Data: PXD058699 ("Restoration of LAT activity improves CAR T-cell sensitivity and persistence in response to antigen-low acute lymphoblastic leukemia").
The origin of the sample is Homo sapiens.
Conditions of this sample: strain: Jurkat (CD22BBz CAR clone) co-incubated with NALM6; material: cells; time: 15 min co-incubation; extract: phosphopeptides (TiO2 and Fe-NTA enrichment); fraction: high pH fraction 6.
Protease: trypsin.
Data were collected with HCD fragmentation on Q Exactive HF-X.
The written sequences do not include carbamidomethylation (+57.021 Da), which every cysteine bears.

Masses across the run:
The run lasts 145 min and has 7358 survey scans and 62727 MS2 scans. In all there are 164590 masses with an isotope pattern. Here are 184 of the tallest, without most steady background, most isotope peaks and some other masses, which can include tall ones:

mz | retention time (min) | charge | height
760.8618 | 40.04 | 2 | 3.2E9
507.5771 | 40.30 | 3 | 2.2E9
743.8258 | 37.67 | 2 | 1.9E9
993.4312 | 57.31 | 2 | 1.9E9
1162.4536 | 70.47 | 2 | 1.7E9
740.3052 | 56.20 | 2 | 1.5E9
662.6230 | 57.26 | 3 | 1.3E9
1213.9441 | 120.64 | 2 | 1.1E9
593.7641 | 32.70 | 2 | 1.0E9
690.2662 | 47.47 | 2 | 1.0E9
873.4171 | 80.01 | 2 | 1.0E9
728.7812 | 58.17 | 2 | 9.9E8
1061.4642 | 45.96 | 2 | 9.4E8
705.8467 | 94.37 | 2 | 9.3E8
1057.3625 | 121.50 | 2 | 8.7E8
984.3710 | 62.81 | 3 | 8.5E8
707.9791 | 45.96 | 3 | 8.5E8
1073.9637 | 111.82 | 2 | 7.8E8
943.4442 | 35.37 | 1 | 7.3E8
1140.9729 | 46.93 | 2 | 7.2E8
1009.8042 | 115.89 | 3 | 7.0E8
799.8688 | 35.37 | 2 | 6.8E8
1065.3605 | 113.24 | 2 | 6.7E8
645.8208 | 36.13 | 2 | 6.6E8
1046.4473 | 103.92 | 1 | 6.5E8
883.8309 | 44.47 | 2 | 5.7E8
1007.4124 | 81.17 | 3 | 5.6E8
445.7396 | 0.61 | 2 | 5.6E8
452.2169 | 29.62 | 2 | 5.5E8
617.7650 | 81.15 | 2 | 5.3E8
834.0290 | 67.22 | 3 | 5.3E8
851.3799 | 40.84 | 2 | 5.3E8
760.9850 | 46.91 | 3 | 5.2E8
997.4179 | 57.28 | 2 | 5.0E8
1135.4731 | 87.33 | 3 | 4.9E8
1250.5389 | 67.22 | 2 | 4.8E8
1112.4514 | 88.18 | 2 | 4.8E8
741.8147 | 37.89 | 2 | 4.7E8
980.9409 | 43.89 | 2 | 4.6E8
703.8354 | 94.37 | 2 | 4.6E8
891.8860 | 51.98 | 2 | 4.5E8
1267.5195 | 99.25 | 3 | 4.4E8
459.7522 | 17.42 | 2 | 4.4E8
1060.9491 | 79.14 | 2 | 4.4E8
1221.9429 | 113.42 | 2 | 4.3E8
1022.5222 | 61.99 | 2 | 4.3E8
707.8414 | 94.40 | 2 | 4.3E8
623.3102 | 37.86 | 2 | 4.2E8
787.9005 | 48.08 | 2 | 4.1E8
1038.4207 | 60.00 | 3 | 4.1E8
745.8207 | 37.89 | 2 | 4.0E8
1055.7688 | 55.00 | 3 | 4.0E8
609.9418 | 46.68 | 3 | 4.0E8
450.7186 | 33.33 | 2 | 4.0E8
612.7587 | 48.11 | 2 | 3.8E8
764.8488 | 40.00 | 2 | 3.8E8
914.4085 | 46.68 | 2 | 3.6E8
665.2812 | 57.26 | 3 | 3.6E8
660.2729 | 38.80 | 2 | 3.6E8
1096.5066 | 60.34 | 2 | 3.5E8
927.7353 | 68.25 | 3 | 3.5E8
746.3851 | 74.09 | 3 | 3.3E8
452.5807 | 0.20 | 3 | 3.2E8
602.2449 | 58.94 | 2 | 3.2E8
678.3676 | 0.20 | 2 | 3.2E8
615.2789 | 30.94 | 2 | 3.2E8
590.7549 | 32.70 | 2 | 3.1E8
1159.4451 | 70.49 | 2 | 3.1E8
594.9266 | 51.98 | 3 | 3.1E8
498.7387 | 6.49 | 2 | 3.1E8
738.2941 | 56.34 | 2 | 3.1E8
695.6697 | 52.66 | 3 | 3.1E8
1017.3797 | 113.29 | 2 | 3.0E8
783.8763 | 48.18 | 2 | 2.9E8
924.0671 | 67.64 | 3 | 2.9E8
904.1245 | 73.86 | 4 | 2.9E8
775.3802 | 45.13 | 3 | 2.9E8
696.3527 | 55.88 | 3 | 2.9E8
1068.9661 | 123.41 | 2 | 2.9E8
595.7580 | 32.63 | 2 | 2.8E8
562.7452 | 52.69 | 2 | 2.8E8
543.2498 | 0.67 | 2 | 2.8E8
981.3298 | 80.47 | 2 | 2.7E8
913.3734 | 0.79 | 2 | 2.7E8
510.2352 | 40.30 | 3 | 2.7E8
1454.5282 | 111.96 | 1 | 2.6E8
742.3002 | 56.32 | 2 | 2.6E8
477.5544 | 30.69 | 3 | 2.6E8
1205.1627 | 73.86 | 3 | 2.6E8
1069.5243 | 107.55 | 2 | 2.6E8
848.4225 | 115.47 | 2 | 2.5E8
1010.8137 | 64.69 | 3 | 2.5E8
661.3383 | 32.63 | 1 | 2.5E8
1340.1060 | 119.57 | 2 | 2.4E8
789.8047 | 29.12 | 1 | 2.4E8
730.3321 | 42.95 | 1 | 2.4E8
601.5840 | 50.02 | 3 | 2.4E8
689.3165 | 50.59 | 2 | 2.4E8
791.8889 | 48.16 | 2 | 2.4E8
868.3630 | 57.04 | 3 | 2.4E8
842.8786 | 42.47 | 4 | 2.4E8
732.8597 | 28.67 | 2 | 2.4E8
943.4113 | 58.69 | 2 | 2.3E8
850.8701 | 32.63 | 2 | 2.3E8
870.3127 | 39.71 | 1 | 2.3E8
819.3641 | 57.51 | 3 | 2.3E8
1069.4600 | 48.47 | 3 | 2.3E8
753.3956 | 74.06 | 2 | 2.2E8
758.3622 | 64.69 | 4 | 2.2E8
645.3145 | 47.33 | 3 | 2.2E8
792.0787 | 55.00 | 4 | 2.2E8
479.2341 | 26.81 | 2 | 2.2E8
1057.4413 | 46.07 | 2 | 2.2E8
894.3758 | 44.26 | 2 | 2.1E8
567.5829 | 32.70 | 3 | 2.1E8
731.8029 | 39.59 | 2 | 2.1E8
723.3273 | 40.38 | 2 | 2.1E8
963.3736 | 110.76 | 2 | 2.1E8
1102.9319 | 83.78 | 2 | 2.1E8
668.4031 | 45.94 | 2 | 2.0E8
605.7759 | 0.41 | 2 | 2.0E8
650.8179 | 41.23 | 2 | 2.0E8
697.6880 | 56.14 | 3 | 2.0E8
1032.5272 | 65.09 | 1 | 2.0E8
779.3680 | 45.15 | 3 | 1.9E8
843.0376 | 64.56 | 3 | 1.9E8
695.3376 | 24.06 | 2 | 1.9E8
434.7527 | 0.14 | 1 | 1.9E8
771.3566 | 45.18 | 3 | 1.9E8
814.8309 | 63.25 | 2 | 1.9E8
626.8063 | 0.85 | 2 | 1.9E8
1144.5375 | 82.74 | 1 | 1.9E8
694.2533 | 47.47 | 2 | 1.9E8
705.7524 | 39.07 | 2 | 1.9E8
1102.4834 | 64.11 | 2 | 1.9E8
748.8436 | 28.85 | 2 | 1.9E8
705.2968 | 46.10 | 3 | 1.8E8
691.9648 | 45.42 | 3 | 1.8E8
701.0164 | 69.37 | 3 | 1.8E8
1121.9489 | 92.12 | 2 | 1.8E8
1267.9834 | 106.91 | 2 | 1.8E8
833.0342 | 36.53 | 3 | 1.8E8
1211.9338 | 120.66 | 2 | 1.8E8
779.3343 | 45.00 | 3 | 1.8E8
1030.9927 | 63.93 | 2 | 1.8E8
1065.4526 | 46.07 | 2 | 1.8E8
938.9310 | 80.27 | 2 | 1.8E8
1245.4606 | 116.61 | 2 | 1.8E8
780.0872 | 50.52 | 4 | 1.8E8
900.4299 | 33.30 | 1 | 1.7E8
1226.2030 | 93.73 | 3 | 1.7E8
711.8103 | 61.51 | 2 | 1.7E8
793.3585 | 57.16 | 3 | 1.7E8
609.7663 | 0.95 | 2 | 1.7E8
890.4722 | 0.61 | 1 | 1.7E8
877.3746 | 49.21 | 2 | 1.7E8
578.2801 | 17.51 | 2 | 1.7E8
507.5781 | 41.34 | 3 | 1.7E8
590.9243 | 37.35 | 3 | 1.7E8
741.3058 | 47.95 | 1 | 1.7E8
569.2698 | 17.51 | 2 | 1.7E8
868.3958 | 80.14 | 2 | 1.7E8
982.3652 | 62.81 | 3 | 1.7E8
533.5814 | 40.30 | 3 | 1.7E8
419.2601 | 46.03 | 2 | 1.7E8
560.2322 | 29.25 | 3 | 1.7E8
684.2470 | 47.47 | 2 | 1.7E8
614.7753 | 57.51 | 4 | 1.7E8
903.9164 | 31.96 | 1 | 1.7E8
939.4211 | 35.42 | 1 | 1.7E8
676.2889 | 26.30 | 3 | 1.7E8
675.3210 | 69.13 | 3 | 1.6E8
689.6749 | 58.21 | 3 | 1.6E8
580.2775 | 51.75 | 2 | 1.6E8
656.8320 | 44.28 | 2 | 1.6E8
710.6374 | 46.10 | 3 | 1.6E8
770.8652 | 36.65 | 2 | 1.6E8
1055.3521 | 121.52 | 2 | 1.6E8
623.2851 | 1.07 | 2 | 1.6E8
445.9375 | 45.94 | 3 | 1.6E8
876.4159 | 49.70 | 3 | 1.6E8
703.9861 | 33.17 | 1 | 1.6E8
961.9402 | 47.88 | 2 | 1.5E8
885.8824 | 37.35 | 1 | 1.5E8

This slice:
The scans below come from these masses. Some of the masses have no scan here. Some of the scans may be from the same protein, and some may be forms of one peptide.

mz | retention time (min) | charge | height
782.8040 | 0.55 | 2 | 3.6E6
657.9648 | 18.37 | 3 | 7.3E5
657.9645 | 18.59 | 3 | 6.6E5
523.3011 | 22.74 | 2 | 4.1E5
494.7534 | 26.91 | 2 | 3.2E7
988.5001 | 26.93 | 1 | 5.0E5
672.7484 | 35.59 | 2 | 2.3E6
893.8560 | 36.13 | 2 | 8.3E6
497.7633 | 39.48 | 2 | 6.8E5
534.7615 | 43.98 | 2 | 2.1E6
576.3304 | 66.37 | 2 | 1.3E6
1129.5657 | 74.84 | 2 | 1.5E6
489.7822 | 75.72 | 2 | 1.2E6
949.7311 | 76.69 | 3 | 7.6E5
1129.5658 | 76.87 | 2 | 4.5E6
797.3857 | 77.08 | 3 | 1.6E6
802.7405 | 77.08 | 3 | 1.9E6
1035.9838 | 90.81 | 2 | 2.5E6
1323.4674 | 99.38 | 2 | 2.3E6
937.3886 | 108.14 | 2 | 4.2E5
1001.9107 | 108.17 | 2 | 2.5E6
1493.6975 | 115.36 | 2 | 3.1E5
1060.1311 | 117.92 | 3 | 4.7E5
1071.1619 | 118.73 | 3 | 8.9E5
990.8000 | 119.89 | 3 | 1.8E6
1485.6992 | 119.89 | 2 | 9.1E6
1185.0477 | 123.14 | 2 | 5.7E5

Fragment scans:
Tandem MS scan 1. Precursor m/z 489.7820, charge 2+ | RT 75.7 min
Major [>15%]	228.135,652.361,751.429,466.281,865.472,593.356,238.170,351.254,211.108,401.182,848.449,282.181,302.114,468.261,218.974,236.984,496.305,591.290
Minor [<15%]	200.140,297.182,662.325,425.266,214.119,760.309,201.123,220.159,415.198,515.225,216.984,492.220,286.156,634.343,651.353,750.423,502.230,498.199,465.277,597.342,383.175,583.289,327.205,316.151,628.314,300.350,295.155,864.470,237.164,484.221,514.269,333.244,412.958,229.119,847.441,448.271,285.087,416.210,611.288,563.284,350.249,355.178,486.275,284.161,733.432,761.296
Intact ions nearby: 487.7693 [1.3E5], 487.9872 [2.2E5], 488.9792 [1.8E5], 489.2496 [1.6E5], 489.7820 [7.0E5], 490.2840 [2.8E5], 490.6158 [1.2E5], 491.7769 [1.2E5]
Peak annotations: 238.170 is y2, 351.254 is y3, 466.281 is y4, 652.361 is y5, 751.429 is y6, 865.472 is y7, 228.135 is b2, 327.205 is b3, 628.314 is b5, 220.159 is y2-H2O, 333.244 is y3-H2O, 448.271 is y4-H2O, 848.449 is y7-NH3, 211.108 is b2-NH3, 611.288 is b5-NH3, 200.140 is a2, 201.123 is internal-LS, 214.119 is internal-NV, 229.119 is internal-DL, 286.156 is internal-VW, 302.114 is internal-WD, 316.151 is internal-DLS, 401.182 is internal-VWD, 415.198 is internal-WDL, 502.230 is internal-WDLS, 514.269 is internal-VWDL, 515.225 is internal-NVWD
Sequence: LNVWDLSK(+4.03)
Estimated confidence: 0.99
Source protein: Histone-binding protein RBBP4 (RBBP4, Q09028) (or a close relative)

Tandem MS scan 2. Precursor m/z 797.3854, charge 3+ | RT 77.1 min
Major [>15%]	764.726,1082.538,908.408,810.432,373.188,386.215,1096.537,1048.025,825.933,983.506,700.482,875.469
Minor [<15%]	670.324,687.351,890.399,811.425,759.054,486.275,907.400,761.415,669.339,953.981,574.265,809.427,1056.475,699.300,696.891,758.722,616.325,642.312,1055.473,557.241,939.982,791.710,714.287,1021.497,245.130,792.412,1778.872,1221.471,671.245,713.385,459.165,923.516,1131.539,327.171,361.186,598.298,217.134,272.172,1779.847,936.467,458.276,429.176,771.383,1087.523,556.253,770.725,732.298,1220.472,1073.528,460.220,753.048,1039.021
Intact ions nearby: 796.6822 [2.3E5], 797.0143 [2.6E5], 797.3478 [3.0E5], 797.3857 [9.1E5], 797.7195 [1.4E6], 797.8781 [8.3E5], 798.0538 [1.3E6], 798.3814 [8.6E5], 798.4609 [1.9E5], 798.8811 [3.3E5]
Peak annotations: 272.172 is y2, 386.215 is y3, 598.298 is y5, 696.891 is y13²⁺, 761.415 is y14²⁺, 825.933 is y15²⁺, 875.469 is y16²⁺, 939.982 is y17²⁺, 983.506 is y18²⁺, 1048.025 is y19²⁺, 1131.539 is y20²⁺, 936.467 is y8-NH3, 1039.021 is y19-H2O²⁺, 1082.538 is y20-H3PO4²⁺, 327.171 is b3-H3PO4, 642.312 is b6-H3PO4, 953.981 is b18-H3PO4²⁺, 764.726 is prec-H3PO4³⁺, 791.710 is prec-NH3³⁺
Sequence: KS(+79.97)ESEVEEAAAIIAQRPDNPR
Estimated confidence: 0.95
Source protein: Drebrin (DBN1, Q16643)

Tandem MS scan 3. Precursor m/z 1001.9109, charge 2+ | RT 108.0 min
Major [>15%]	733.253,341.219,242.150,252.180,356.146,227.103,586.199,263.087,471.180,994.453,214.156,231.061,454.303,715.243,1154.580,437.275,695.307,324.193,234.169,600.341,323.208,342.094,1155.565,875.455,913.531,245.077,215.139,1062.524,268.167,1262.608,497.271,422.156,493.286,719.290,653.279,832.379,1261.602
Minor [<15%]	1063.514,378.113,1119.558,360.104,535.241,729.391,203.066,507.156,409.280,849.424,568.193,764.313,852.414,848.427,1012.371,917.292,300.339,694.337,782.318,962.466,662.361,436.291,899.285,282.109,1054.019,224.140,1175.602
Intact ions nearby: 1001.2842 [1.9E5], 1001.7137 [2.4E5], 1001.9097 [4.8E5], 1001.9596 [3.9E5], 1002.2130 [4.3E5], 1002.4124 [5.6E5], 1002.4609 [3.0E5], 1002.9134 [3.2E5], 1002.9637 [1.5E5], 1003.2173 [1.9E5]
Peak annotations: 263.087 is y2, 378.113 is y3, 507.156 is y4, 733.253 is y6, 242.150 is b2, 341.219 is b3, 454.303 is b4, 875.455 is b7, 245.077 is y2-H2O, 360.104 is y3-H2O, 715.243 is y6-H2O, 917.292 is y8-H3PO4, 224.140 is b2-H2O, 323.208 is b3-H2O, 324.193 is b3-NH3, 436.291 is b4-H2O, 437.275 is b4-NH3, 600.341 is b5-NH3, 729.391 is b6-NH3, 214.156 is a2, 203.066 is internal-DD-CO, 227.103 is internal-PE, 231.061 is internal-DD, 356.146 is internal-PEE, 422.156 is internal-YEE, 535.241 is internal-IYEE, 586.199 is internal-PEEDD
Sequence: QLVIYEEIS(+79.97)DPEEDDE
Estimated confidence: 0.99
Source protein: Protein SSX1 (SSX1, Q16384) (or a close relative)

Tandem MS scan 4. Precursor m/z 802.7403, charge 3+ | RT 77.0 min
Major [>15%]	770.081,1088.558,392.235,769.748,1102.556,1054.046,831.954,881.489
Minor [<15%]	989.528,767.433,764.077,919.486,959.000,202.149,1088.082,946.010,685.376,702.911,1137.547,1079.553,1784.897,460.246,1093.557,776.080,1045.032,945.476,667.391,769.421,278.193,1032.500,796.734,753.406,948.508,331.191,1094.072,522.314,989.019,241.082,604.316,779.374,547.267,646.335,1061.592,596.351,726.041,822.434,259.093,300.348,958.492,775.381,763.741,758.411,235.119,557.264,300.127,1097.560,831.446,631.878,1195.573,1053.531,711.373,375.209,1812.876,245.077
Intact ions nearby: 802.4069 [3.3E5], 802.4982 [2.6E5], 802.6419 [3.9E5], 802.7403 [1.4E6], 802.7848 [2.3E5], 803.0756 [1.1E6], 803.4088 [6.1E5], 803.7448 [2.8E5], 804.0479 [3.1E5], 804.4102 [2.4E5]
Peak annotations: 278.193 is y2, 392.235 is y3, 604.316 is y5, 596.351 is y10²⁺, 631.878 is y11²⁺, 667.391 is y12²⁺, 702.911 is y13²⁺, 767.433 is y14²⁺, 831.954 is y15²⁺, 881.489 is y16²⁺, 946.010 is y17²⁺, 989.528 is y18²⁺, 1054.046 is y19²⁺, 1137.547 is y20²⁺, 300.127 is b2, 375.209 is y3-NH3, 948.508 is y8-NH3, 1061.592 is y9-NH3, 1088.558 is y20-H3PO4²⁺, 202.149 is b2-H3PO4, 331.191 is b3-H3PO4, 547.267 is b5-H3PO4, 646.335 is b6-H3PO4, 775.381 is b7-H3PO4, 1784.897 is b16-H2O, 959.000 is b18-H3PO4²⁺, 770.081 is prec-H3PO4³⁺, 796.734 is prec-H2O³⁺, 241.082 is internal-EE-H2O, 259.093 is internal-EE
Sequence: K(+4.03)S(+79.97)ESEVEEAAAIIAQR(+6.02)PDNPR(+6.02)
Estimated confidence: 0.99
Source protein: Drebrin (DBN1, Q16643)

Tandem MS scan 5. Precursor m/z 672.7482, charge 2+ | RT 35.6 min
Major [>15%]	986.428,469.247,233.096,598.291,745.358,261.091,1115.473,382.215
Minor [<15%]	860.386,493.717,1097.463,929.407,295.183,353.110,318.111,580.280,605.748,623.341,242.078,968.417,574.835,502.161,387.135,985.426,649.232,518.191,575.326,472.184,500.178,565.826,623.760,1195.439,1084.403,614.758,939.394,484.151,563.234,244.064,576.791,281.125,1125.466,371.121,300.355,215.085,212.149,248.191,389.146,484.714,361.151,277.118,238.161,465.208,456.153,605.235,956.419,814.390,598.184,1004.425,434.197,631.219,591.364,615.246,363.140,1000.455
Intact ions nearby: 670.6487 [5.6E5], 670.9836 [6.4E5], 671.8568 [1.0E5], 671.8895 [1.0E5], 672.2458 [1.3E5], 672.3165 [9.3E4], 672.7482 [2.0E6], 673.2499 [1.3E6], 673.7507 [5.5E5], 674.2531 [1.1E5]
Peak annotations: 238.161 is y2, 295.183 is y3, 382.215 is y4, 469.247 is y5, 598.291 is y6, 745.358 is y7, 860.386 is y8, 1084.403 is y10, 261.091 is b2, 318.111 is b3, 580.280 is y6-H2O, 929.407 is y9-H3PO4, 465.208 is y9-H3PO4²⁺, 986.428 is y10-H3PO4, 493.717 is y10-H3PO4²⁺, 1115.473 is y11-H3PO4, 1195.439 is y11-H2O, 387.135 is b4-H3PO4, 502.161 is b5-H3PO4, 649.232 is b6-H3PO4, 233.096 is a2, 623.760 is prec-H3PO4²⁺, 277.118 is internal-FE
Sequence: MEGS(+79.97)DFESSGGR(+6.02)
Estimated confidence: 0.99
Source protein: Inhibitor of growth protein 5 (ING5, Q8WYH8)

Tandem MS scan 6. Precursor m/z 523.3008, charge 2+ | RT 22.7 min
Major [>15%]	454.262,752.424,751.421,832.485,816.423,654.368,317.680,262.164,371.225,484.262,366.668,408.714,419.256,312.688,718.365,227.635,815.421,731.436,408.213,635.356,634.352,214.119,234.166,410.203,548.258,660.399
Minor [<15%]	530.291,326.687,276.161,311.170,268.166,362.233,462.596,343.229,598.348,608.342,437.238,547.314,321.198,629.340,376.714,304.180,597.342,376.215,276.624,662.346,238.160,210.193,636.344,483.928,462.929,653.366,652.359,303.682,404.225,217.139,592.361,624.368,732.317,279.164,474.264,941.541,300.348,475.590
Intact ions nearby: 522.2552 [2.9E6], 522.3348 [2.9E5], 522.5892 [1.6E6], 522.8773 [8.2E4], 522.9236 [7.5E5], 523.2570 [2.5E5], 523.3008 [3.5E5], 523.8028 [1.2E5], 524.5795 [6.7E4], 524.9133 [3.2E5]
Peak annotations: 362.233 is y4, 419.256 is y5, 547.314 is y6, 660.399 is y7, 731.436 is y8, 832.485 is y9, 214.119 is b2, 530.291 is y6-NH3
Sequence: NVTAIQGPGGK(+4.03)
Estimated confidence: 0.90
Source protein: Isocitrate dehydrogenase [NAD] subunit alpha, mitochondrial (IDH3A, P50213)

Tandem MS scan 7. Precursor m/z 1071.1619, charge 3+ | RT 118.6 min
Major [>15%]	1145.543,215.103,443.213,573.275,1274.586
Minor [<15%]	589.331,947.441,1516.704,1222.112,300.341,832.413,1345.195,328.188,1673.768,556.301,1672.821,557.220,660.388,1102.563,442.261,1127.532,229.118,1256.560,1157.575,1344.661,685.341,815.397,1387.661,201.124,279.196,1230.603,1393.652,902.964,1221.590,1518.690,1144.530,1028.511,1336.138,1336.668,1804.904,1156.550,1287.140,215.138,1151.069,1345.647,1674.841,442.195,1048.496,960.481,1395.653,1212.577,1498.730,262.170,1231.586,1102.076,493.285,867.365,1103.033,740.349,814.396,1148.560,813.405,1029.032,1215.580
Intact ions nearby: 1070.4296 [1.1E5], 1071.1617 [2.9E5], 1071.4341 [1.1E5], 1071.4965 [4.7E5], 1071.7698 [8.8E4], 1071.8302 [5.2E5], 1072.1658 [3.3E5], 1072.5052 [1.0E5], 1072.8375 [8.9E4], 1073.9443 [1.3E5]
Peak annotations: 279.196 is y2, 442.261 is y3, 589.331 is y4, 832.413 is y6, 947.441 is y7, 1048.496 is y8, 1145.543 is y9, 573.275 is y9²⁺, 1274.586 is y10, 1387.661 is y11, 1516.704 is y12, 1672.821 is y14, 1804.904 is y15, 902.964 is y15²⁺, 215.103 is b2, 328.188 is b3, 443.213 is b4, 556.301 is b5, 685.341 is b6, 813.405 is b7, 960.481 is b8, 262.170 is y2-NH3, 814.396 is y6-H2O, 815.397 is y6-NH3, 1127.532 is y9-H2O, 1256.560 is y10-H2O, 1151.069 is y19-H3PO4²⁺, 1336.138 is y22-H3PO4²⁺, 1393.652 is y23-H3PO4²⁺, 1498.730 is b13-H3PO4, 201.124 is internal-LD-CO, 229.118 is internal-LD, 442.195 is internal-PTDQ, 557.220 is internal-PTDQD
Sequence: DVLDIEQFS(+79.97)T(+79.97)VK(+4.03)GVELEPTDQDFYQK(+4.03)
Estimated confidence: 0.99
Source protein: G protein-coupled receptor kinase 6 (GRK6, P43250)

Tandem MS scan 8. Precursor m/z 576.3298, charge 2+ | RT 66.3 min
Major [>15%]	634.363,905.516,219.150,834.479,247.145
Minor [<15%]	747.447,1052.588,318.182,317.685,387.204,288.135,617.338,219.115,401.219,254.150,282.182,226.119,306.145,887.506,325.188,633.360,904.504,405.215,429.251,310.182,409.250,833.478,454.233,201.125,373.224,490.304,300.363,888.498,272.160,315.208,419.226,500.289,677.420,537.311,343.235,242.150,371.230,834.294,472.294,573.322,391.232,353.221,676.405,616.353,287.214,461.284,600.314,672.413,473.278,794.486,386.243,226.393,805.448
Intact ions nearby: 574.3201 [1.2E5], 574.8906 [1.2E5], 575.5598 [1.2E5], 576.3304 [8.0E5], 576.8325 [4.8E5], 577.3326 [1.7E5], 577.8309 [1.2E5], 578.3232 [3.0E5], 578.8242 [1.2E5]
Peak annotations: 310.182 is y2, 409.250 is y3, 537.311 is y4, 634.363 is y5, 317.685 is y5²⁺, 747.447 is y6, 834.479 is y7, 905.516 is y8, 1052.588 is y9, 247.145 is b2, 318.182 is b3, 405.215 is b4, 616.353 is y5-H2O, 617.338 is y5-NH3, 887.506 is y8-H2O, 888.498 is y8-NH3, 387.204 is b4-H2O, 500.289 is b5-H2O, 219.150 is a2, 201.125 is internal-SL, 219.115 is internal-FA, 226.119 is internal-PQ, 254.150 is internal-ASL-H2O, 272.160 is internal-ASL, 288.135 is internal-FAS-H2O, 306.145 is internal-FAS, 325.188 is internal-PQV, 454.233 is internal-PQVE
Sequence: VFASLPQVER(+6.02)
Estimated confidence: 0.99
Source protein: WD repeat-containing protein 1 (WDR1, O75083)

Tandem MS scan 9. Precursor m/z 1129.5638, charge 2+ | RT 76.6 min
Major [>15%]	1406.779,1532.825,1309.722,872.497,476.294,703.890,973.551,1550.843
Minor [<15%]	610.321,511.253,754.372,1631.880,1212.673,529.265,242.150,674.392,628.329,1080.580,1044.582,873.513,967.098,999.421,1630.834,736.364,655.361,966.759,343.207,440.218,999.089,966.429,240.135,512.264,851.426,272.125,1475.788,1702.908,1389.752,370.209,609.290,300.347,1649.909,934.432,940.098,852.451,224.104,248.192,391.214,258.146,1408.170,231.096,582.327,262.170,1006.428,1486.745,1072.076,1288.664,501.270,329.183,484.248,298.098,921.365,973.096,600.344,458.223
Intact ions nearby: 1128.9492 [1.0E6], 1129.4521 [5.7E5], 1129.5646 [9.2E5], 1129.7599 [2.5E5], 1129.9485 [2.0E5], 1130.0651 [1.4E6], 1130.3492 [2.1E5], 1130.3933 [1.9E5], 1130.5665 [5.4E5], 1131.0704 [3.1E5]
Peak annotations: 476.294 is y4, 674.392 is y6, 872.497 is y8, 973.551 is y9, 1044.582 is y10, 1212.673 is y12, 1309.722 is y13, 655.361 is y13²⁺, 1406.779 is y14, 703.890 is y14²⁺, 258.146 is b3, 329.183 is b4, 458.223 is b5, 529.265 is b6, 628.329 is b7, 1389.752 is y14-NH3, 1475.788 is y15-H3PO4, 1532.825 is y16-H3PO4, 1631.880 is y17-H3PO4, 1702.908 is y18-H3PO4, 240.135 is b3-H2O, 440.218 is b5-H2O, 511.253 is b6-H2O, 610.321 is b7-H2O, 754.372 is b9-H3PO4, 851.426 is b10-H3PO4, 1288.664 is b15-H3PO4, 1486.745 is b17-H3PO4, 501.270 is a6, 1080.580 is prec-H3PO4²⁺, 272.125 is internal-AEA
Sequence: GSLAEAVGS(+79.97)PPPAATPTPTPPTR(+6.02)
Estimated confidence: 0.99
Source protein: Epsin-1 (EPN1, Q9Y6I3)

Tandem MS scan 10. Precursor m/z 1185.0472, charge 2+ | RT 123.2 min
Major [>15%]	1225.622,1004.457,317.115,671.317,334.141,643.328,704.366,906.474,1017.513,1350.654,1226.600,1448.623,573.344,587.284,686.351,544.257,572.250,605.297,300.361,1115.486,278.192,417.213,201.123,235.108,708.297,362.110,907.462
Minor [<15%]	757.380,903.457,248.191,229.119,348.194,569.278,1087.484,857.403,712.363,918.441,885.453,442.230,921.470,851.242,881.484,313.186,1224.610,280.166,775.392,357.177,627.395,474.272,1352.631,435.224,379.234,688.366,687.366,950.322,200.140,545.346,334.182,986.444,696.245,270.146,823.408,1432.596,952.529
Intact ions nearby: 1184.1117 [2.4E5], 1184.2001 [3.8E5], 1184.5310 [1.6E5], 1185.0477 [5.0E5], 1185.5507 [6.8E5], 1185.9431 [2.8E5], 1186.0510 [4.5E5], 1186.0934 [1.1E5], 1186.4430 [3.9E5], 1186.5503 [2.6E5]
Peak annotations: 334.141 is y2, 1004.457 is y8, 1448.623 is y12, 235.108 is b2, 348.194 is b3, 435.224 is b4, 921.470 is b9, 712.363 is y6-H3PO4, 906.474 is y8-H3PO4, 986.444 is y8-H2O, 1350.654 is y12-H3PO4, 417.213 is b4-H2O, 605.297 is b6-H2O, 704.366 is b7-H2O, 903.457 is b9-H2O, 362.110 is internal-PPS(+79.97), 572.250 is internal-PPS(+79.97)PL, 671.317 is internal-PPS(+79.97)PLV
Sequence: SFISSTVAQPSEMPPS(+79.97)PLVWE
Estimated confidence: 0.90
Source protein: Serine/threonine-protein kinase NLK (NLK, Q9UBE8)

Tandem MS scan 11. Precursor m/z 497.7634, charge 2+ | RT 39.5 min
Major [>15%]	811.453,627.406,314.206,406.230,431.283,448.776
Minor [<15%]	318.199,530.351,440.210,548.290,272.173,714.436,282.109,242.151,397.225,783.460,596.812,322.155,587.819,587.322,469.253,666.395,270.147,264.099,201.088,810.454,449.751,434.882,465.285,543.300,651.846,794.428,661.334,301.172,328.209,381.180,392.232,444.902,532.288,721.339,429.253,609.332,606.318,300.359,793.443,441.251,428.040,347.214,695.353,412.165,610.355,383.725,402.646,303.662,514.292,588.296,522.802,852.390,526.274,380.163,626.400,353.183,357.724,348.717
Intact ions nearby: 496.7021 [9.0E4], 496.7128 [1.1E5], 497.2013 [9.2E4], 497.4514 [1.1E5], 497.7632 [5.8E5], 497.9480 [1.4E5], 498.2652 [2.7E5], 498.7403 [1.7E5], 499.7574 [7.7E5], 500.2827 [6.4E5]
Peak annotations: 318.199 is y2, 431.283 is y3, 530.351 is y4, 627.406 is y5, 314.206 is y5²⁺, 714.436 is y6, 357.724 is y6²⁺, 301.172 is y2-NH3, 348.717 is y6-H2O²⁺, 783.460 is y7-H3PO4, 392.232 is y7-H3PO4²⁺, 270.147 is b3-H3PO4, 448.776 is prec-H3PO4²⁺
Sequence: LS(+79.97)SPVLHR(+6.02)
Estimated confidence: 0.90
Close rivals: LSS(+79.97)PVLHR(+6.02), probability 0.10
The fragments leave the site open.
Source protein: Drebrin (DBN1, Q16643)

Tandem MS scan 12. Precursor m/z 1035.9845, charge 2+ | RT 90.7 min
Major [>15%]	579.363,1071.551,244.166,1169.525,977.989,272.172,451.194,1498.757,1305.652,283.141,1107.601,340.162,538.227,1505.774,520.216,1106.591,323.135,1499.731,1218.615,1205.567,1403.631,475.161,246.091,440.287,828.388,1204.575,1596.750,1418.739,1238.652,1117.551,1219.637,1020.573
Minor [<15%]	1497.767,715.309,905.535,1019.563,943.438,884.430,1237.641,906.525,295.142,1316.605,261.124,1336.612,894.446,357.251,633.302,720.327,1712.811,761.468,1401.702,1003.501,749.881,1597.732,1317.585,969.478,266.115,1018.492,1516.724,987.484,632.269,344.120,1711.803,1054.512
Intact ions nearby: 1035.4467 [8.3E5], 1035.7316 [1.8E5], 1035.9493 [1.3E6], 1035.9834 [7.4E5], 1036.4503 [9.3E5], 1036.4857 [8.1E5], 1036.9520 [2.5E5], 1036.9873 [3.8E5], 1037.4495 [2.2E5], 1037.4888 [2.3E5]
Peak annotations: 244.166 is y2, 357.251 is y3, 943.438 is y7, 1169.525 is y9, 1316.605 is y10, 1403.631 is y11, 1516.724 is y12, 283.141 is b3, 340.162 is b4, 440.287 is y4-H3PO4, 1071.551 is y9-H3PO4, 1218.615 is y10-H3PO4, 1305.652 is y11-H3PO4, 1418.739 is y12-H3PO4, 1505.774 is y13-H3PO4, 894.446 is y16-H3PO4²⁺, 266.115 is b3-NH3, 323.135 is b4-NH3, 451.194 is b5-NH3, 538.227 is b6-NH3, 884.430 is b9-H2O, 520.216 is internal-QT(+79.97)LP, 632.269 is internal-PENYQ
Sequence: QGPGQSLSFPENYQT(+79.97)LPK
Estimated confidence: 0.99
Source protein: Pleckstrin homology domain-containing family A member 7 (PLEKHA7, Q6IQ23)

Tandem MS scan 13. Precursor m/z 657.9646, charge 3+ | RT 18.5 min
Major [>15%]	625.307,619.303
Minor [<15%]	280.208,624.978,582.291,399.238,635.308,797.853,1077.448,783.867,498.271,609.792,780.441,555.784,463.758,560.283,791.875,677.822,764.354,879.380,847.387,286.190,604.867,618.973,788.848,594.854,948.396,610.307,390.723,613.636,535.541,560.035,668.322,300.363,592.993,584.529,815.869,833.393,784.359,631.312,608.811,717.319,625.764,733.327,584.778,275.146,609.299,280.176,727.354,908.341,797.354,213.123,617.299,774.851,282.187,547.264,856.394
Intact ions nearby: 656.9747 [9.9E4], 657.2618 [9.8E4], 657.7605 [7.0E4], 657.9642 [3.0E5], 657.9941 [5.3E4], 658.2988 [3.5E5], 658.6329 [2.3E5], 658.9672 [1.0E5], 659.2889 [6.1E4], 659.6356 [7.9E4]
Peak annotations: 280.208 is y2, 286.190 is y4²⁺, 399.238 is y6²⁺, 463.758 is y7²⁺, 547.264 is y8²⁺, 635.308 is b5, 764.354 is b6, 879.380 is b7, 780.441 is y6-NH3, 390.723 is y6-NH3²⁺, 498.271 is y8-H3PO4²⁺, 555.784 is y9-H3PO4²⁺, 677.822 is y11-H3PO4²⁺, 727.354 is y12-H3PO4²⁺, 791.875 is y13-H3PO4²⁺, 275.146 is b2-NH3, 617.299 is b5-H2O, 948.396 is b8-H3PO4, 1077.448 is b9-H3PO4, 733.327 is b12-H3PO4²⁺, 797.853 is b13-H3PO4²⁺, 847.387 is b14-H3PO4²⁺, 625.307 is prec-H3PO4³⁺
Sequence: ER(+6.02)EVDEDS(+79.97)EPER(+6.02)EVR(+6.02)
Estimated confidence: 0.99
Source protein: Ubiquitin carboxyl-terminal hydrolase 39 (USP39, Q53GS9)

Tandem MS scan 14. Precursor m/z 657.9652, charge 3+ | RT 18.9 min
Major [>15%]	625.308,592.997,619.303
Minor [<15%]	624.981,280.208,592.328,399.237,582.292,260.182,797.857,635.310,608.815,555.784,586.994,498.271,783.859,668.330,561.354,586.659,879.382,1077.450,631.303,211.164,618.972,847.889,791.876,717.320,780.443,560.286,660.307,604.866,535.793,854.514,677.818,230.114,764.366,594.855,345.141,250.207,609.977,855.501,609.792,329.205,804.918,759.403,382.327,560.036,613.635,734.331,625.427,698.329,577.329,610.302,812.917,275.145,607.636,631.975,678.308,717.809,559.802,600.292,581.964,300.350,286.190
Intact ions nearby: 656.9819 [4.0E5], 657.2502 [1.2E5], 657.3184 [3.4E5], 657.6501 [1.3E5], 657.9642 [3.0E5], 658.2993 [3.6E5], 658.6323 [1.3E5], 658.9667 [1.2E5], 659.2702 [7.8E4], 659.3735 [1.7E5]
The same precursor as scan 13 and at about the same time. Recurring here: scan 13's b5, b7, y2, y4²⁺ and y6²⁺.
Peak annotations: 280.208 is y2, 286.190 is y4²⁺, 399.237 is y6²⁺, 635.310 is b5, 879.382 is b7, 780.443 is y6-NH3, 498.271 is y8-H3PO4²⁺, 555.784 is y9-H3PO4²⁺, 677.818 is y11-H3PO4²⁺, 717.809 is y11-H2O²⁺, 791.876 is y13-H3PO4²⁺, 275.145 is b2-NH3, 1077.450 is b9-H3PO4, 797.857 is b13-H3PO4²⁺, 625.308 is prec-H3PO4³⁺
Sequence: ER(+6.02)EVDEDS(+79.97)EPER(+6.02)EVR(+6.02)
Estimated confidence: 0.99
Source protein: Ubiquitin carboxyl-terminal hydrolase 39 (USP39, Q53GS9)

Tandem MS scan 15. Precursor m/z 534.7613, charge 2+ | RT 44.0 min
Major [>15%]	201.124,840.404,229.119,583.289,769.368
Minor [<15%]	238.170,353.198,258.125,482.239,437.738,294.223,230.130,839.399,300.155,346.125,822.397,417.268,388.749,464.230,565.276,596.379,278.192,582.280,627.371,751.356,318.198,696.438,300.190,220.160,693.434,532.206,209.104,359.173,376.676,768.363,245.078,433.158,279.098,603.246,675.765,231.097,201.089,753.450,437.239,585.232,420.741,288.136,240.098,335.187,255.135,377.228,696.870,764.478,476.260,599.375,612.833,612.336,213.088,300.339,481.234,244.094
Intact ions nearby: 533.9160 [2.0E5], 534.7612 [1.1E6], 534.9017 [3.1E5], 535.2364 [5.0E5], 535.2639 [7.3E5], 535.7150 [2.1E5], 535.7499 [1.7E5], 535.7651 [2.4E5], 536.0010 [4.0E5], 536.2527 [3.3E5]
Peak annotations: 238.170 is y2, 353.198 is y3, 482.239 is y4, 583.289 is y5, 769.368 is y6, 840.404 is y7, 229.119 is b2, 300.155 is b3, 220.160 is y2-H2O, 335.187 is y3-H2O, 464.230 is y4-H2O, 565.276 is y5-H2O, 751.356 is y6-H2O, 376.676 is y6-NH3²⁺, 822.397 is y7-H2O, 201.124 is a2, 213.088 is internal-TE-H2O, 230.130 is internal-AW-CO, 231.097 is internal-TE, 245.078 is internal-ED, 258.125 is internal-AW, 288.136 is internal-WT, 346.125 is internal-TED, 359.173 is internal-AWT, 433.158 is internal-TEDS, 532.206 is internal-WTED
Sequence: DIAWTEDSK(+4.03)
Estimated confidence: 0.99
Source protein: WD repeat-containing protein 1 (WDR1, O75083)

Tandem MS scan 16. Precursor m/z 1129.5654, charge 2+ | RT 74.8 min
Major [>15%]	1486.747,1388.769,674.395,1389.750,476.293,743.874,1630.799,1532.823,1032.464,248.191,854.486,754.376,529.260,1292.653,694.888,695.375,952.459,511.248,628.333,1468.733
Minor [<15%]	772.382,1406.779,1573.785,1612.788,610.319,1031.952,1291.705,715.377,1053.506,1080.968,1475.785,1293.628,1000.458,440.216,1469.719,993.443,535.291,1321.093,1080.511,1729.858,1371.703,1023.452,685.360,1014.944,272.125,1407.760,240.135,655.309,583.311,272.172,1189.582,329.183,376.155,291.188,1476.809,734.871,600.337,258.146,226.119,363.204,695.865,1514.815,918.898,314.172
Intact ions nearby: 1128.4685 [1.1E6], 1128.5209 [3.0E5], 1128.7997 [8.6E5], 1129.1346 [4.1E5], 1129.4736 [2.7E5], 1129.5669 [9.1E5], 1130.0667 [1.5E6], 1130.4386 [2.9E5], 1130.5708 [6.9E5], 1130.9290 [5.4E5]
Same precursor as scan 9, but 2 min earlier. A modification may sit on another residue here, which would move the fragments between the two sites. Shared peaks include that scan's b3, b4, b6, b7, y4 and y6.
Peak annotations: 476.293 is y4, 674.395 is y6, 952.459 is y8, 1053.506 is y9, 1292.653 is y12, 1486.747 is y14, 743.874 is y14²⁺, 1573.785 is y15, 1630.799 is y16, 1729.858 is y17, 258.146 is b3, 329.183 is b4, 529.260 is b6, 628.333 is b7, 685.360 is b8, 772.382 is b9, 854.486 is y8-H3PO4, 1291.705 is y13-H3PO4, 1371.703 is y13-H2O, 1388.769 is y14-H3PO4, 1468.733 is y14-H2O, 1469.719 is y14-NH3, 694.888 is y14-H3PO4²⁺, 734.871 is y14-H2O²⁺, 1475.785 is y15-H3PO4, 1532.823 is y16-H3PO4, 1612.788 is y16-H2O, 240.135 is b3-H2O, 440.216 is b5-H2O, 511.248 is b6-H2O, 610.319 is b7-H2O, 754.376 is b9-H2O, 600.337 is a7, 272.125 is internal-AEA, 314.172 is internal-LAE, 363.204 is internal-PPPA, 535.291 is internal-PPPAAT
Sequence: GSLAEAVGSPPPAATPT(+79.97)PTPPTR(+6.02)
Estimated confidence: 0.95
Source protein: Epsin-1 (EPN1, Q9Y6I3)

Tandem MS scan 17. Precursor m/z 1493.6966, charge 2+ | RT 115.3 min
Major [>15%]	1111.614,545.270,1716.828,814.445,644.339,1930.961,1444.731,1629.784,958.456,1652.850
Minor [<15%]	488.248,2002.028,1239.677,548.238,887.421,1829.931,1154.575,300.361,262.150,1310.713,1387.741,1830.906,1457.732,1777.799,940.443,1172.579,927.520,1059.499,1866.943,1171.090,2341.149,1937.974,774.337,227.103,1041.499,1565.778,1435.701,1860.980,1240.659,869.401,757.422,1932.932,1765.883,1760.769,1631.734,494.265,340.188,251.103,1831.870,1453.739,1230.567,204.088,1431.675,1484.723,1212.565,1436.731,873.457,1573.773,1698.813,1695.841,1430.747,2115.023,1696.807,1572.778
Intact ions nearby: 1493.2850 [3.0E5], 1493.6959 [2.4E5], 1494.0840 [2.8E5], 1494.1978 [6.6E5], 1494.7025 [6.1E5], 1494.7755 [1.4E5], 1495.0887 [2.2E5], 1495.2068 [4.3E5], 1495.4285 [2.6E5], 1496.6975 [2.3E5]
Peak annotations: 262.150 is y2, 488.248 is y4, 545.270 is y5, 644.339 is y6, 757.422 is y7, 814.445 is y8, 927.520 is y9, 1111.614 is y11, 1239.677 is y12, 1310.713 is y13, 1457.732 is y14, 1572.778 is y15, 1629.784 is y16, 1716.828 is y17, 1829.931 is y18, 1930.961 is y19, 2341.149 is y23, 1171.090 is y23²⁺, 251.103 is b2, 1698.813 is y17-H2O, 548.238 is b5-H3PO4, 774.337 is b7-H3PO4, 887.421 is b8-H3PO4, 958.456 is b9-H3PO4, 1059.499 is b10-H3PO4, 1172.579 is b11-H3PO4, 1431.675 is b14-H3PO4, 1777.799 is b17-H3PO4, 227.103 is internal-EP, 340.188 is internal-PEL, 1573.773 is y15 iso1
Sequence: SYVS(+79.97)EPELATLSGDM(+15.99)AQPSLGLVGPESR
Estimated confidence: 0.90
Close rivals: S(+79.97)YVSEPELATLSGDM(+15.99)AQPSLGLVGPESR, probability 0.10
The fragments leave the site open.
Source protein: Pleckstrin homology domain-containing family A member 7 (PLEKHA7, Q6IQ23)

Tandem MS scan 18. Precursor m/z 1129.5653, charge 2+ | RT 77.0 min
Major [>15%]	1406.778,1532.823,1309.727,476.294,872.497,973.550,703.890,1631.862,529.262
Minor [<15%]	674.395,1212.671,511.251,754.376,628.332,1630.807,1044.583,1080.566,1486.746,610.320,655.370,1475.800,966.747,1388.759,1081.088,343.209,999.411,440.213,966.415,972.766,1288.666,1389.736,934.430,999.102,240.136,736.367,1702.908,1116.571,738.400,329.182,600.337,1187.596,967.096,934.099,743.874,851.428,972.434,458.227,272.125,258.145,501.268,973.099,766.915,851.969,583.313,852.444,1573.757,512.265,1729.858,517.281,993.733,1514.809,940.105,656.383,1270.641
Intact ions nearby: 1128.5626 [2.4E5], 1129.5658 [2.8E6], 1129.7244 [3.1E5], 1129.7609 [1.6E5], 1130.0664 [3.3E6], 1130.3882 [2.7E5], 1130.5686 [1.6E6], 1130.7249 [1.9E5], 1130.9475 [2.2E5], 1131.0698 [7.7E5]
Same precursor as scan 16, but 2 min later. A modification may sit on another residue here, which would move the fragments between the two sites. Recurring here: scan 16's b3, b4, b6, b7, y4, y6, y16 and y17.
Peak annotations: 476.294 is y4, 674.395 is y6, 872.497 is y8, 973.550 is y9, 1044.583 is y10, 1212.671 is y12, 1309.727 is y13, 655.370 is y13²⁺, 1406.778 is y14, 703.890 is y14²⁺, 1630.807 is y16, 1729.858 is y17, 258.145 is b3, 329.182 is b4, 458.227 is b5, 529.262 is b6, 628.332 is b7, 656.383 is y6-H2O, 1388.759 is y14-H2O, 1389.736 is y14-NH3, 1475.800 is y15-H3PO4, 738.400 is y15-H3PO4²⁺, 1532.823 is y16-H3PO4, 766.915 is y16-H3PO4²⁺, 851.969 is y18-H3PO4²⁺, 240.136 is b3-H2O, 440.213 is b5-H2O, 511.251 is b6-H2O, 610.320 is b7-H2O, 754.376 is b9-H3PO4, 851.428 is b10-H3PO4, 1116.571 is b13-H3PO4, 1187.596 is b14-H3PO4, 1288.666 is b15-H3PO4, 1486.746 is b17-H3PO4, 501.268 is a6, 600.337 is a7, 1080.566 is prec-H3PO4²⁺, 272.125 is internal-AEA
Sequence: GSLAEAVGS(+79.97)PPPAATPTPTPPTR(+6.02)
Estimated confidence: 0.99
Source protein: Epsin-1 (EPN1, Q9Y6I3)

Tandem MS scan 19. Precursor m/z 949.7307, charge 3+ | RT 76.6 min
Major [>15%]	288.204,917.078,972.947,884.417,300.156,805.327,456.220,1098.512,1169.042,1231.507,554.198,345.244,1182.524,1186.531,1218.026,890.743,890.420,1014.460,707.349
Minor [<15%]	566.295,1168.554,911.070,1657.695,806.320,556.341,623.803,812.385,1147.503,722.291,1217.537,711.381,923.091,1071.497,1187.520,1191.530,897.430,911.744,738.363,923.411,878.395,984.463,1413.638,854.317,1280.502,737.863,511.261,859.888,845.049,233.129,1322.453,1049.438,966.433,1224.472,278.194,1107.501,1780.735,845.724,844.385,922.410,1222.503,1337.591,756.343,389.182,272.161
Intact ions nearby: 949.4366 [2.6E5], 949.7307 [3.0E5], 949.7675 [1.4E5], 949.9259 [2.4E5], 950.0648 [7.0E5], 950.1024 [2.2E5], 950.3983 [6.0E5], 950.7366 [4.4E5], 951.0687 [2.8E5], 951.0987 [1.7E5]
Peak annotations: 288.204 is y2, 566.295 is y10²⁺, 623.803 is y11²⁺, 737.863 is y13²⁺, 859.888 is y15²⁺, 972.947 is y17²⁺, 1147.503 is y20²⁺, 554.198 is b4, 722.291 is b6, 1280.502 is b22²⁺, 1014.460 is y18-H3PO4²⁺, 1098.512 is y20-H3PO4²⁺, 456.220 is b4-H3PO4, 805.327 is b7-H3PO4, 1231.507 is b22-H3PO4²⁺, 917.078 is prec-H3PO4³⁺, 300.156 is internal-ADL, 738.363 is y13²⁺ iso1
Sequence: TDRT(+79.97)PAT(+79.97)PEEDLDDATAREEADLR
Estimated confidence: 0.85
Close rivals: another sequence or form, probability 0.15
Source protein: Janus kinase and microtubule-interacting protein 1 (JAKMIP1, Q96N16)

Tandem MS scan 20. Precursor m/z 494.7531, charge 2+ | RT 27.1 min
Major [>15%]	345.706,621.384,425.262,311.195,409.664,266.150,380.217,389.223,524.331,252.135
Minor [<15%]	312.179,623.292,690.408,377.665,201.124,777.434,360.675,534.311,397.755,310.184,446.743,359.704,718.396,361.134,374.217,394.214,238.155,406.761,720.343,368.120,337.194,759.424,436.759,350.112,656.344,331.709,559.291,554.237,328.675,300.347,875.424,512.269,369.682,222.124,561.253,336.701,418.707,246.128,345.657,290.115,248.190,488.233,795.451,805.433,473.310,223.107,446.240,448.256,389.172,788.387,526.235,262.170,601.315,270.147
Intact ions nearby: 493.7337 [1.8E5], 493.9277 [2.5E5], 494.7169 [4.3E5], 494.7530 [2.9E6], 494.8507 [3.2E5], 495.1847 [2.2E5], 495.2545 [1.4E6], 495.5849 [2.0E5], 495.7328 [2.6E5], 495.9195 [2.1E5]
Against scan 11, this peptide measures about 6.02 Da lighter. Moved by the same mass, divided by the ion's charge: scan 11's y2 to 312.179, y3 to 425.262, y4 to 524.331, y5 to 621.384, y5²⁺ to 311.195.
Peak annotations: 312.179 is y2, 425.262 is y3, 524.331 is y4, 621.384 is y5, 311.195 is y5²⁺, 788.387 is y6, 201.124 is b2, 368.120 is b3, 690.408 is y6-H3PO4, 345.706 is y6-H3PO4²⁺, 777.434 is y7-H3PO4, 389.223 is y7-H3PO4²⁺, 270.147 is b3-H3PO4, 350.112 is b3-H2O
Sequence: LSS(+79.97)PVLHR
Estimated confidence: 0.95
Source protein: Drebrin (DBN1, Q16643)

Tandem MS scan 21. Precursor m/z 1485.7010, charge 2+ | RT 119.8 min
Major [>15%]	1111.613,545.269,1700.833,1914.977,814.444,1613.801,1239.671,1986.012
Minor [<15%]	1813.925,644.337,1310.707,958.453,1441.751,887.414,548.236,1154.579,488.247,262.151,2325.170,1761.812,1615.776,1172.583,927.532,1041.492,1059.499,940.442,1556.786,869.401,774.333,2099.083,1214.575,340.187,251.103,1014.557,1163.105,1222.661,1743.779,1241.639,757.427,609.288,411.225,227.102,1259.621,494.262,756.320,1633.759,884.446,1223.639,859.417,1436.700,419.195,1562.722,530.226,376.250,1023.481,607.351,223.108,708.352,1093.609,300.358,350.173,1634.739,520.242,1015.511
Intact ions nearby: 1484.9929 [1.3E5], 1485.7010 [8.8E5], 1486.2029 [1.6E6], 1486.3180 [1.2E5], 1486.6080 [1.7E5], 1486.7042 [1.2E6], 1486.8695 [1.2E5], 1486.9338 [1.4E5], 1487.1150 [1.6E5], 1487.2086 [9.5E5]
Against scan 17, the neutral mass is about 15.99 Da lighter. The peaks in common include that scan's y5, y6, y7, y8, y9, y11, y12 and y13. Moved by the same mass: that scan's y14 to 1441.751, y15 to 1556.786, y16 to 1613.801, y17 to 1700.833, y18 to 1813.925.
Peak annotations: 262.151 is y2, 488.247 is y4, 545.269 is y5, 644.337 is y6, 757.427 is y7, 814.444 is y8, 927.532 is y9, 1014.557 is y10, 1111.613 is y11, 1239.671 is y12, 1310.707 is y13, 1441.751 is y14, 1556.786 is y15, 1613.801 is y16, 1700.833 is y17, 1813.925 is y18, 1914.977 is y19, 1986.012 is y20, 2099.083 is y21, 2325.170 is y23, 1163.105 is y23²⁺, 251.103 is b2, 350.173 is b3, 1093.609 is y11-H2O, 1222.661 is y12-NH3, 1154.579 is y23-NH3²⁺, 419.195 is b4-H3PO4, 548.236 is b5-H3PO4, 774.333 is b7-H3PO4, 887.414 is b8-H3PO4, 958.453 is b9-H3PO4, 1059.499 is b10-H3PO4, 1172.583 is b11-H3PO4, 1259.621 is b12-H3PO4, 1562.722 is b15-H3PO4, 1633.759 is b16-H3PO4, 1761.812 is b17-H3PO4, 223.108 is a2, 1436.700 is prec-H3PO4²⁺, 227.102 is internal-EP, 340.187 is internal-PEL, 411.225 is internal-PELA
Sequence: SYVS(+79.97)EPELATLSGDMAQPSLGLVGPESR
Estimated confidence: 0.99
Source protein: Pleckstrin homology domain-containing family A member 7 (PLEKHA7, Q6IQ23)

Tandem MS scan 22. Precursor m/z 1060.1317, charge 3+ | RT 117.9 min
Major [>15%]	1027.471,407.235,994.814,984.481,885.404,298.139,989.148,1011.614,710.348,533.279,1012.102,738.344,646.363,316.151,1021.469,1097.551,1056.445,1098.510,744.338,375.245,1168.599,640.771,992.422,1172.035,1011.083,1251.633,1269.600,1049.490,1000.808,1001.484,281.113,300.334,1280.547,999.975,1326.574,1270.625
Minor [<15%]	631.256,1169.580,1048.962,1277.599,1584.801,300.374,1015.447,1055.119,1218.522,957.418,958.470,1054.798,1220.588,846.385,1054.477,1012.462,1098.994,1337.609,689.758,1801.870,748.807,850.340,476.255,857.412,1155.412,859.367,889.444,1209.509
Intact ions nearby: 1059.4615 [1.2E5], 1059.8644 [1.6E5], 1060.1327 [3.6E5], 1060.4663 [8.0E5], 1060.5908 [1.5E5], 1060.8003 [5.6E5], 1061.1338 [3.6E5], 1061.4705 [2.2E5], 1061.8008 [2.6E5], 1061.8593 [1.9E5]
Peak annotations: 407.235 is y3, 631.256 is y5, 744.338 is y6, 859.367 is y7, 689.758 is y11²⁺, 316.151 is b3, 738.344 is b7, 885.404 is b8, 984.481 is b9, 1168.599 is b11, 1584.801 is b15, 476.255 is y4-H3PO4, 533.279 is y5-H3PO4, 646.363 is y6-H3PO4, 889.444 is y8-H3PO4, 1056.445 is y9-H3PO4, 1280.547 is y11-H3PO4, 640.771 is y11-H3PO4²⁺, 748.807 is y13-H3PO4²⁺, 992.422 is y18-H3PO4²⁺, 1048.962 is y19-H3PO4²⁺, 1098.510 is y20-H3PO4²⁺, 1172.035 is y21-H3PO4²⁺, 1326.574 is y24-H3PO4²⁺, 298.139 is b3-H2O, 1251.633 is b12-H2O, 1209.509 is b22-NH3²⁺, 710.348 is a7, 857.412 is a8, 1027.471 is prec-H3PO4³⁺
Sequence: DSLLDGHFVLATLSDTDSHS(+79.97)QDLGS(+79.97)PER(+6.02)
Estimated confidence: 0.95
Close rivals: DSLLDGHFVLATLSDTDS(+79.97)HSQDLGS(+79.97)PER(+6.02), probability 0.05
The fragments leave the site open.
Source protein: Cell cycle checkpoint control protein RAD9A (RAD9A, Q99638)

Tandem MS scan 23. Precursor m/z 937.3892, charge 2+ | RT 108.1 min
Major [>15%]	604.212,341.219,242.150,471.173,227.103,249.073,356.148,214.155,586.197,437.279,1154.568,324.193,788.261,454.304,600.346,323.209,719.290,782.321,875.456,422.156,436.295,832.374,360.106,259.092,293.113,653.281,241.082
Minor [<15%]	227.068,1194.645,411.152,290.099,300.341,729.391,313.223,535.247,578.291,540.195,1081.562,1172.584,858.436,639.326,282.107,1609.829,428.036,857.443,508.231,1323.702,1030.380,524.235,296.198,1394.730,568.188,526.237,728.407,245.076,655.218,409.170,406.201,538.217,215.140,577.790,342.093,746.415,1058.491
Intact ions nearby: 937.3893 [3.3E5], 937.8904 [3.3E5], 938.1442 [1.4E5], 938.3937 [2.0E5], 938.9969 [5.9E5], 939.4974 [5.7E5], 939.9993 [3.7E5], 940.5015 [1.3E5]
Against scan 3, the neutral mass is about 129.04 Da lighter. The two peak together, so the shorter may have broken off the longer in the ion source. Shared peaks include that scan's b2, b3, b4 and b7. Moved by the same mass: that scan's y3 to 249.073 (y2 here), y6 to 604.212 (y5 here).
Peak annotations: 249.073 is y2, 604.212 is y5, 242.150 is b2, 341.219 is b3, 454.304 is b4, 746.415 is b6, 875.456 is b7, 360.106 is y3-H2O, 586.197 is y5-H2O, 788.261 is y7-H3PO4, 1030.380 is y9-H3PO4, 323.209 is b3-H2O, 324.193 is b3-NH3, 436.295 is b4-H2O, 437.279 is b4-NH3, 600.346 is b5-NH3, 728.407 is b6-H2O, 729.391 is b6-NH3, 857.443 is b7-H2O, 1172.584 is b10-H3PO4, 214.155 is a2, 313.223 is a3, 227.068 is internal-ED-H2O, 227.103 is internal-PE, 241.082 is internal-EE-H2O, 245.076 is internal-ED, 259.092 is internal-EE, 293.113 is internal-YE, 356.148 is internal-PEE, 406.201 is internal-IYE, 422.156 is internal-YEE, 471.173 is internal-DPEE
Sequence: QLVIYEEIS(+79.97)DPEEDD
Estimated confidence: 0.99
Source protein: Protein SSX1 (SSX1, Q16384) (or a close relative)

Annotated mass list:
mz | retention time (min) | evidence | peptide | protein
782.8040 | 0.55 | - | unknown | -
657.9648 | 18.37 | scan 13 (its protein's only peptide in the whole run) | ER(+6.02)EVDEDS(+79.97)EPER(+6.02)EVR(+6.02) | USP39 (rests on one peptide)
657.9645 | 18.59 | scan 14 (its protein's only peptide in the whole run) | ER(+6.02)EVDEDS(+79.97)EPER(+6.02)EVR(+6.02) | USP39 (rests on one peptide)
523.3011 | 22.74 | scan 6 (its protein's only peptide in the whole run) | NVTAIQGPGGK(+4.03) | IDH3A (rests on one peptide)
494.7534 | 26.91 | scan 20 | LSS(+79.97)PVLHR | DBN1
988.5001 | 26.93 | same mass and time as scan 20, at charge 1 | LSS(+79.97)PVLHR | DBN1
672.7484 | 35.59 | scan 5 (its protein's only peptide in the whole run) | MEGS(+79.97)DFESSGGR(+6.02) | ING5 (rests on one peptide)
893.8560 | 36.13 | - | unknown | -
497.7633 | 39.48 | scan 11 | LS(+79.97)SPVLHR(+6.02) (site uncertain) | DBN1
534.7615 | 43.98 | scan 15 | DIAWTEDSK(+4.03) | WDR1
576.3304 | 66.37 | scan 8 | VFASLPQVER(+6.02) | WDR1
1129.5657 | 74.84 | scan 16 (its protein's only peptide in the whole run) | GSLAEAVGSPPPAATPT(+79.97)PTPPTR(+6.02) | EPN1 (rests on one peptide)
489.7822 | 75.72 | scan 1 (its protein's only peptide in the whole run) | LNVWDLSK(+4.03) | RBBP4 (or a close relative) (rests on one peptide)
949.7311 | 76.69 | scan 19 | TDRT(+79.97)PAT(+79.97)PEEDLDDATAREEADLR | JAKMIP1
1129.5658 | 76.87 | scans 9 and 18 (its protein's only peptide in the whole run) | GSLAEAVGS(+79.97)PPPAATPTPTPPTR(+6.02) | EPN1 (rests on one peptide)
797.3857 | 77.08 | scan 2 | KS(+79.97)ESEVEEAAAIIAQRPDNPR | DBN1
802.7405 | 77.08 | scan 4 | K(+4.03)S(+79.97)ESEVEEAAAIIAQR(+6.02)PDNPR(+6.02) | DBN1
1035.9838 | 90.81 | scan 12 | QGPGQSLSFPENYQT(+79.97)LPK | PLEKHA7
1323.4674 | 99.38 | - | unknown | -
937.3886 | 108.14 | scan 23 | QLVIYEEIS(+79.97)DPEEDD | SSX1 (or a close relative)
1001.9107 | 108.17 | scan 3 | QLVIYEEIS(+79.97)DPEEDDE | SSX1 (or a close relative)
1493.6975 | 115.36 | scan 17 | SYVS(+79.97)EPELATLSGDM(+15.99)AQPSLGLVGPESR (site uncertain) | PLEKHA7
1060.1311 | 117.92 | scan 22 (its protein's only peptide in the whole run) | DSLLDGHFVLATLSDTDSHS(+79.97)QDLGS(+79.97)PER(+6.02) (site uncertain) | RAD9A (rests on one peptide)
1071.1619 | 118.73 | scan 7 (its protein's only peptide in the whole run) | DVLDIEQFS(+79.97)T(+79.97)VK(+4.03)GVELEPTDQDFYQK(+4.03) | GRK6 (rests on one peptide)
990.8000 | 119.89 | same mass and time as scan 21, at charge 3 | SYVS(+79.97)EPELATLSGDMAQPSLGLVGPESR | PLEKHA7
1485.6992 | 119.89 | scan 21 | SYVS(+79.97)EPELATLSGDMAQPSLGLVGPESR | PLEKHA7
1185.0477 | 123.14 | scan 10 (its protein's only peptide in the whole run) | SFISSTVAQPSEMPPS(+79.97)PLVWE | NLK (rests on one peptide)

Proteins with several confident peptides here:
- Scans 2, 4, 11 and 20: 2 peptides of Drebrin (DBN1, Q16643). These scans cover residues 140-147 and 271-291 of its 649 residues.
- Scans 3 and 23: 2 peptides of Protein SSX1 (SSX1, Q16384). These scans cover residues 173-188 of its 188 residues. Each could also come from a close relative.
- Scans 8 and 15: 2 peptides of WD repeat-containing protein 1 (WDR1, O75083). These scans cover residues 8-17 and 107-115 of its 606 residues.
- Scans 12, 17 and 21: 2 peptides of Pleckstrin homology domain-containing family A member 7 (PLEKHA7, Q6IQ23). These scans cover residues 458-475 and 983-1010 of its 1121 residues.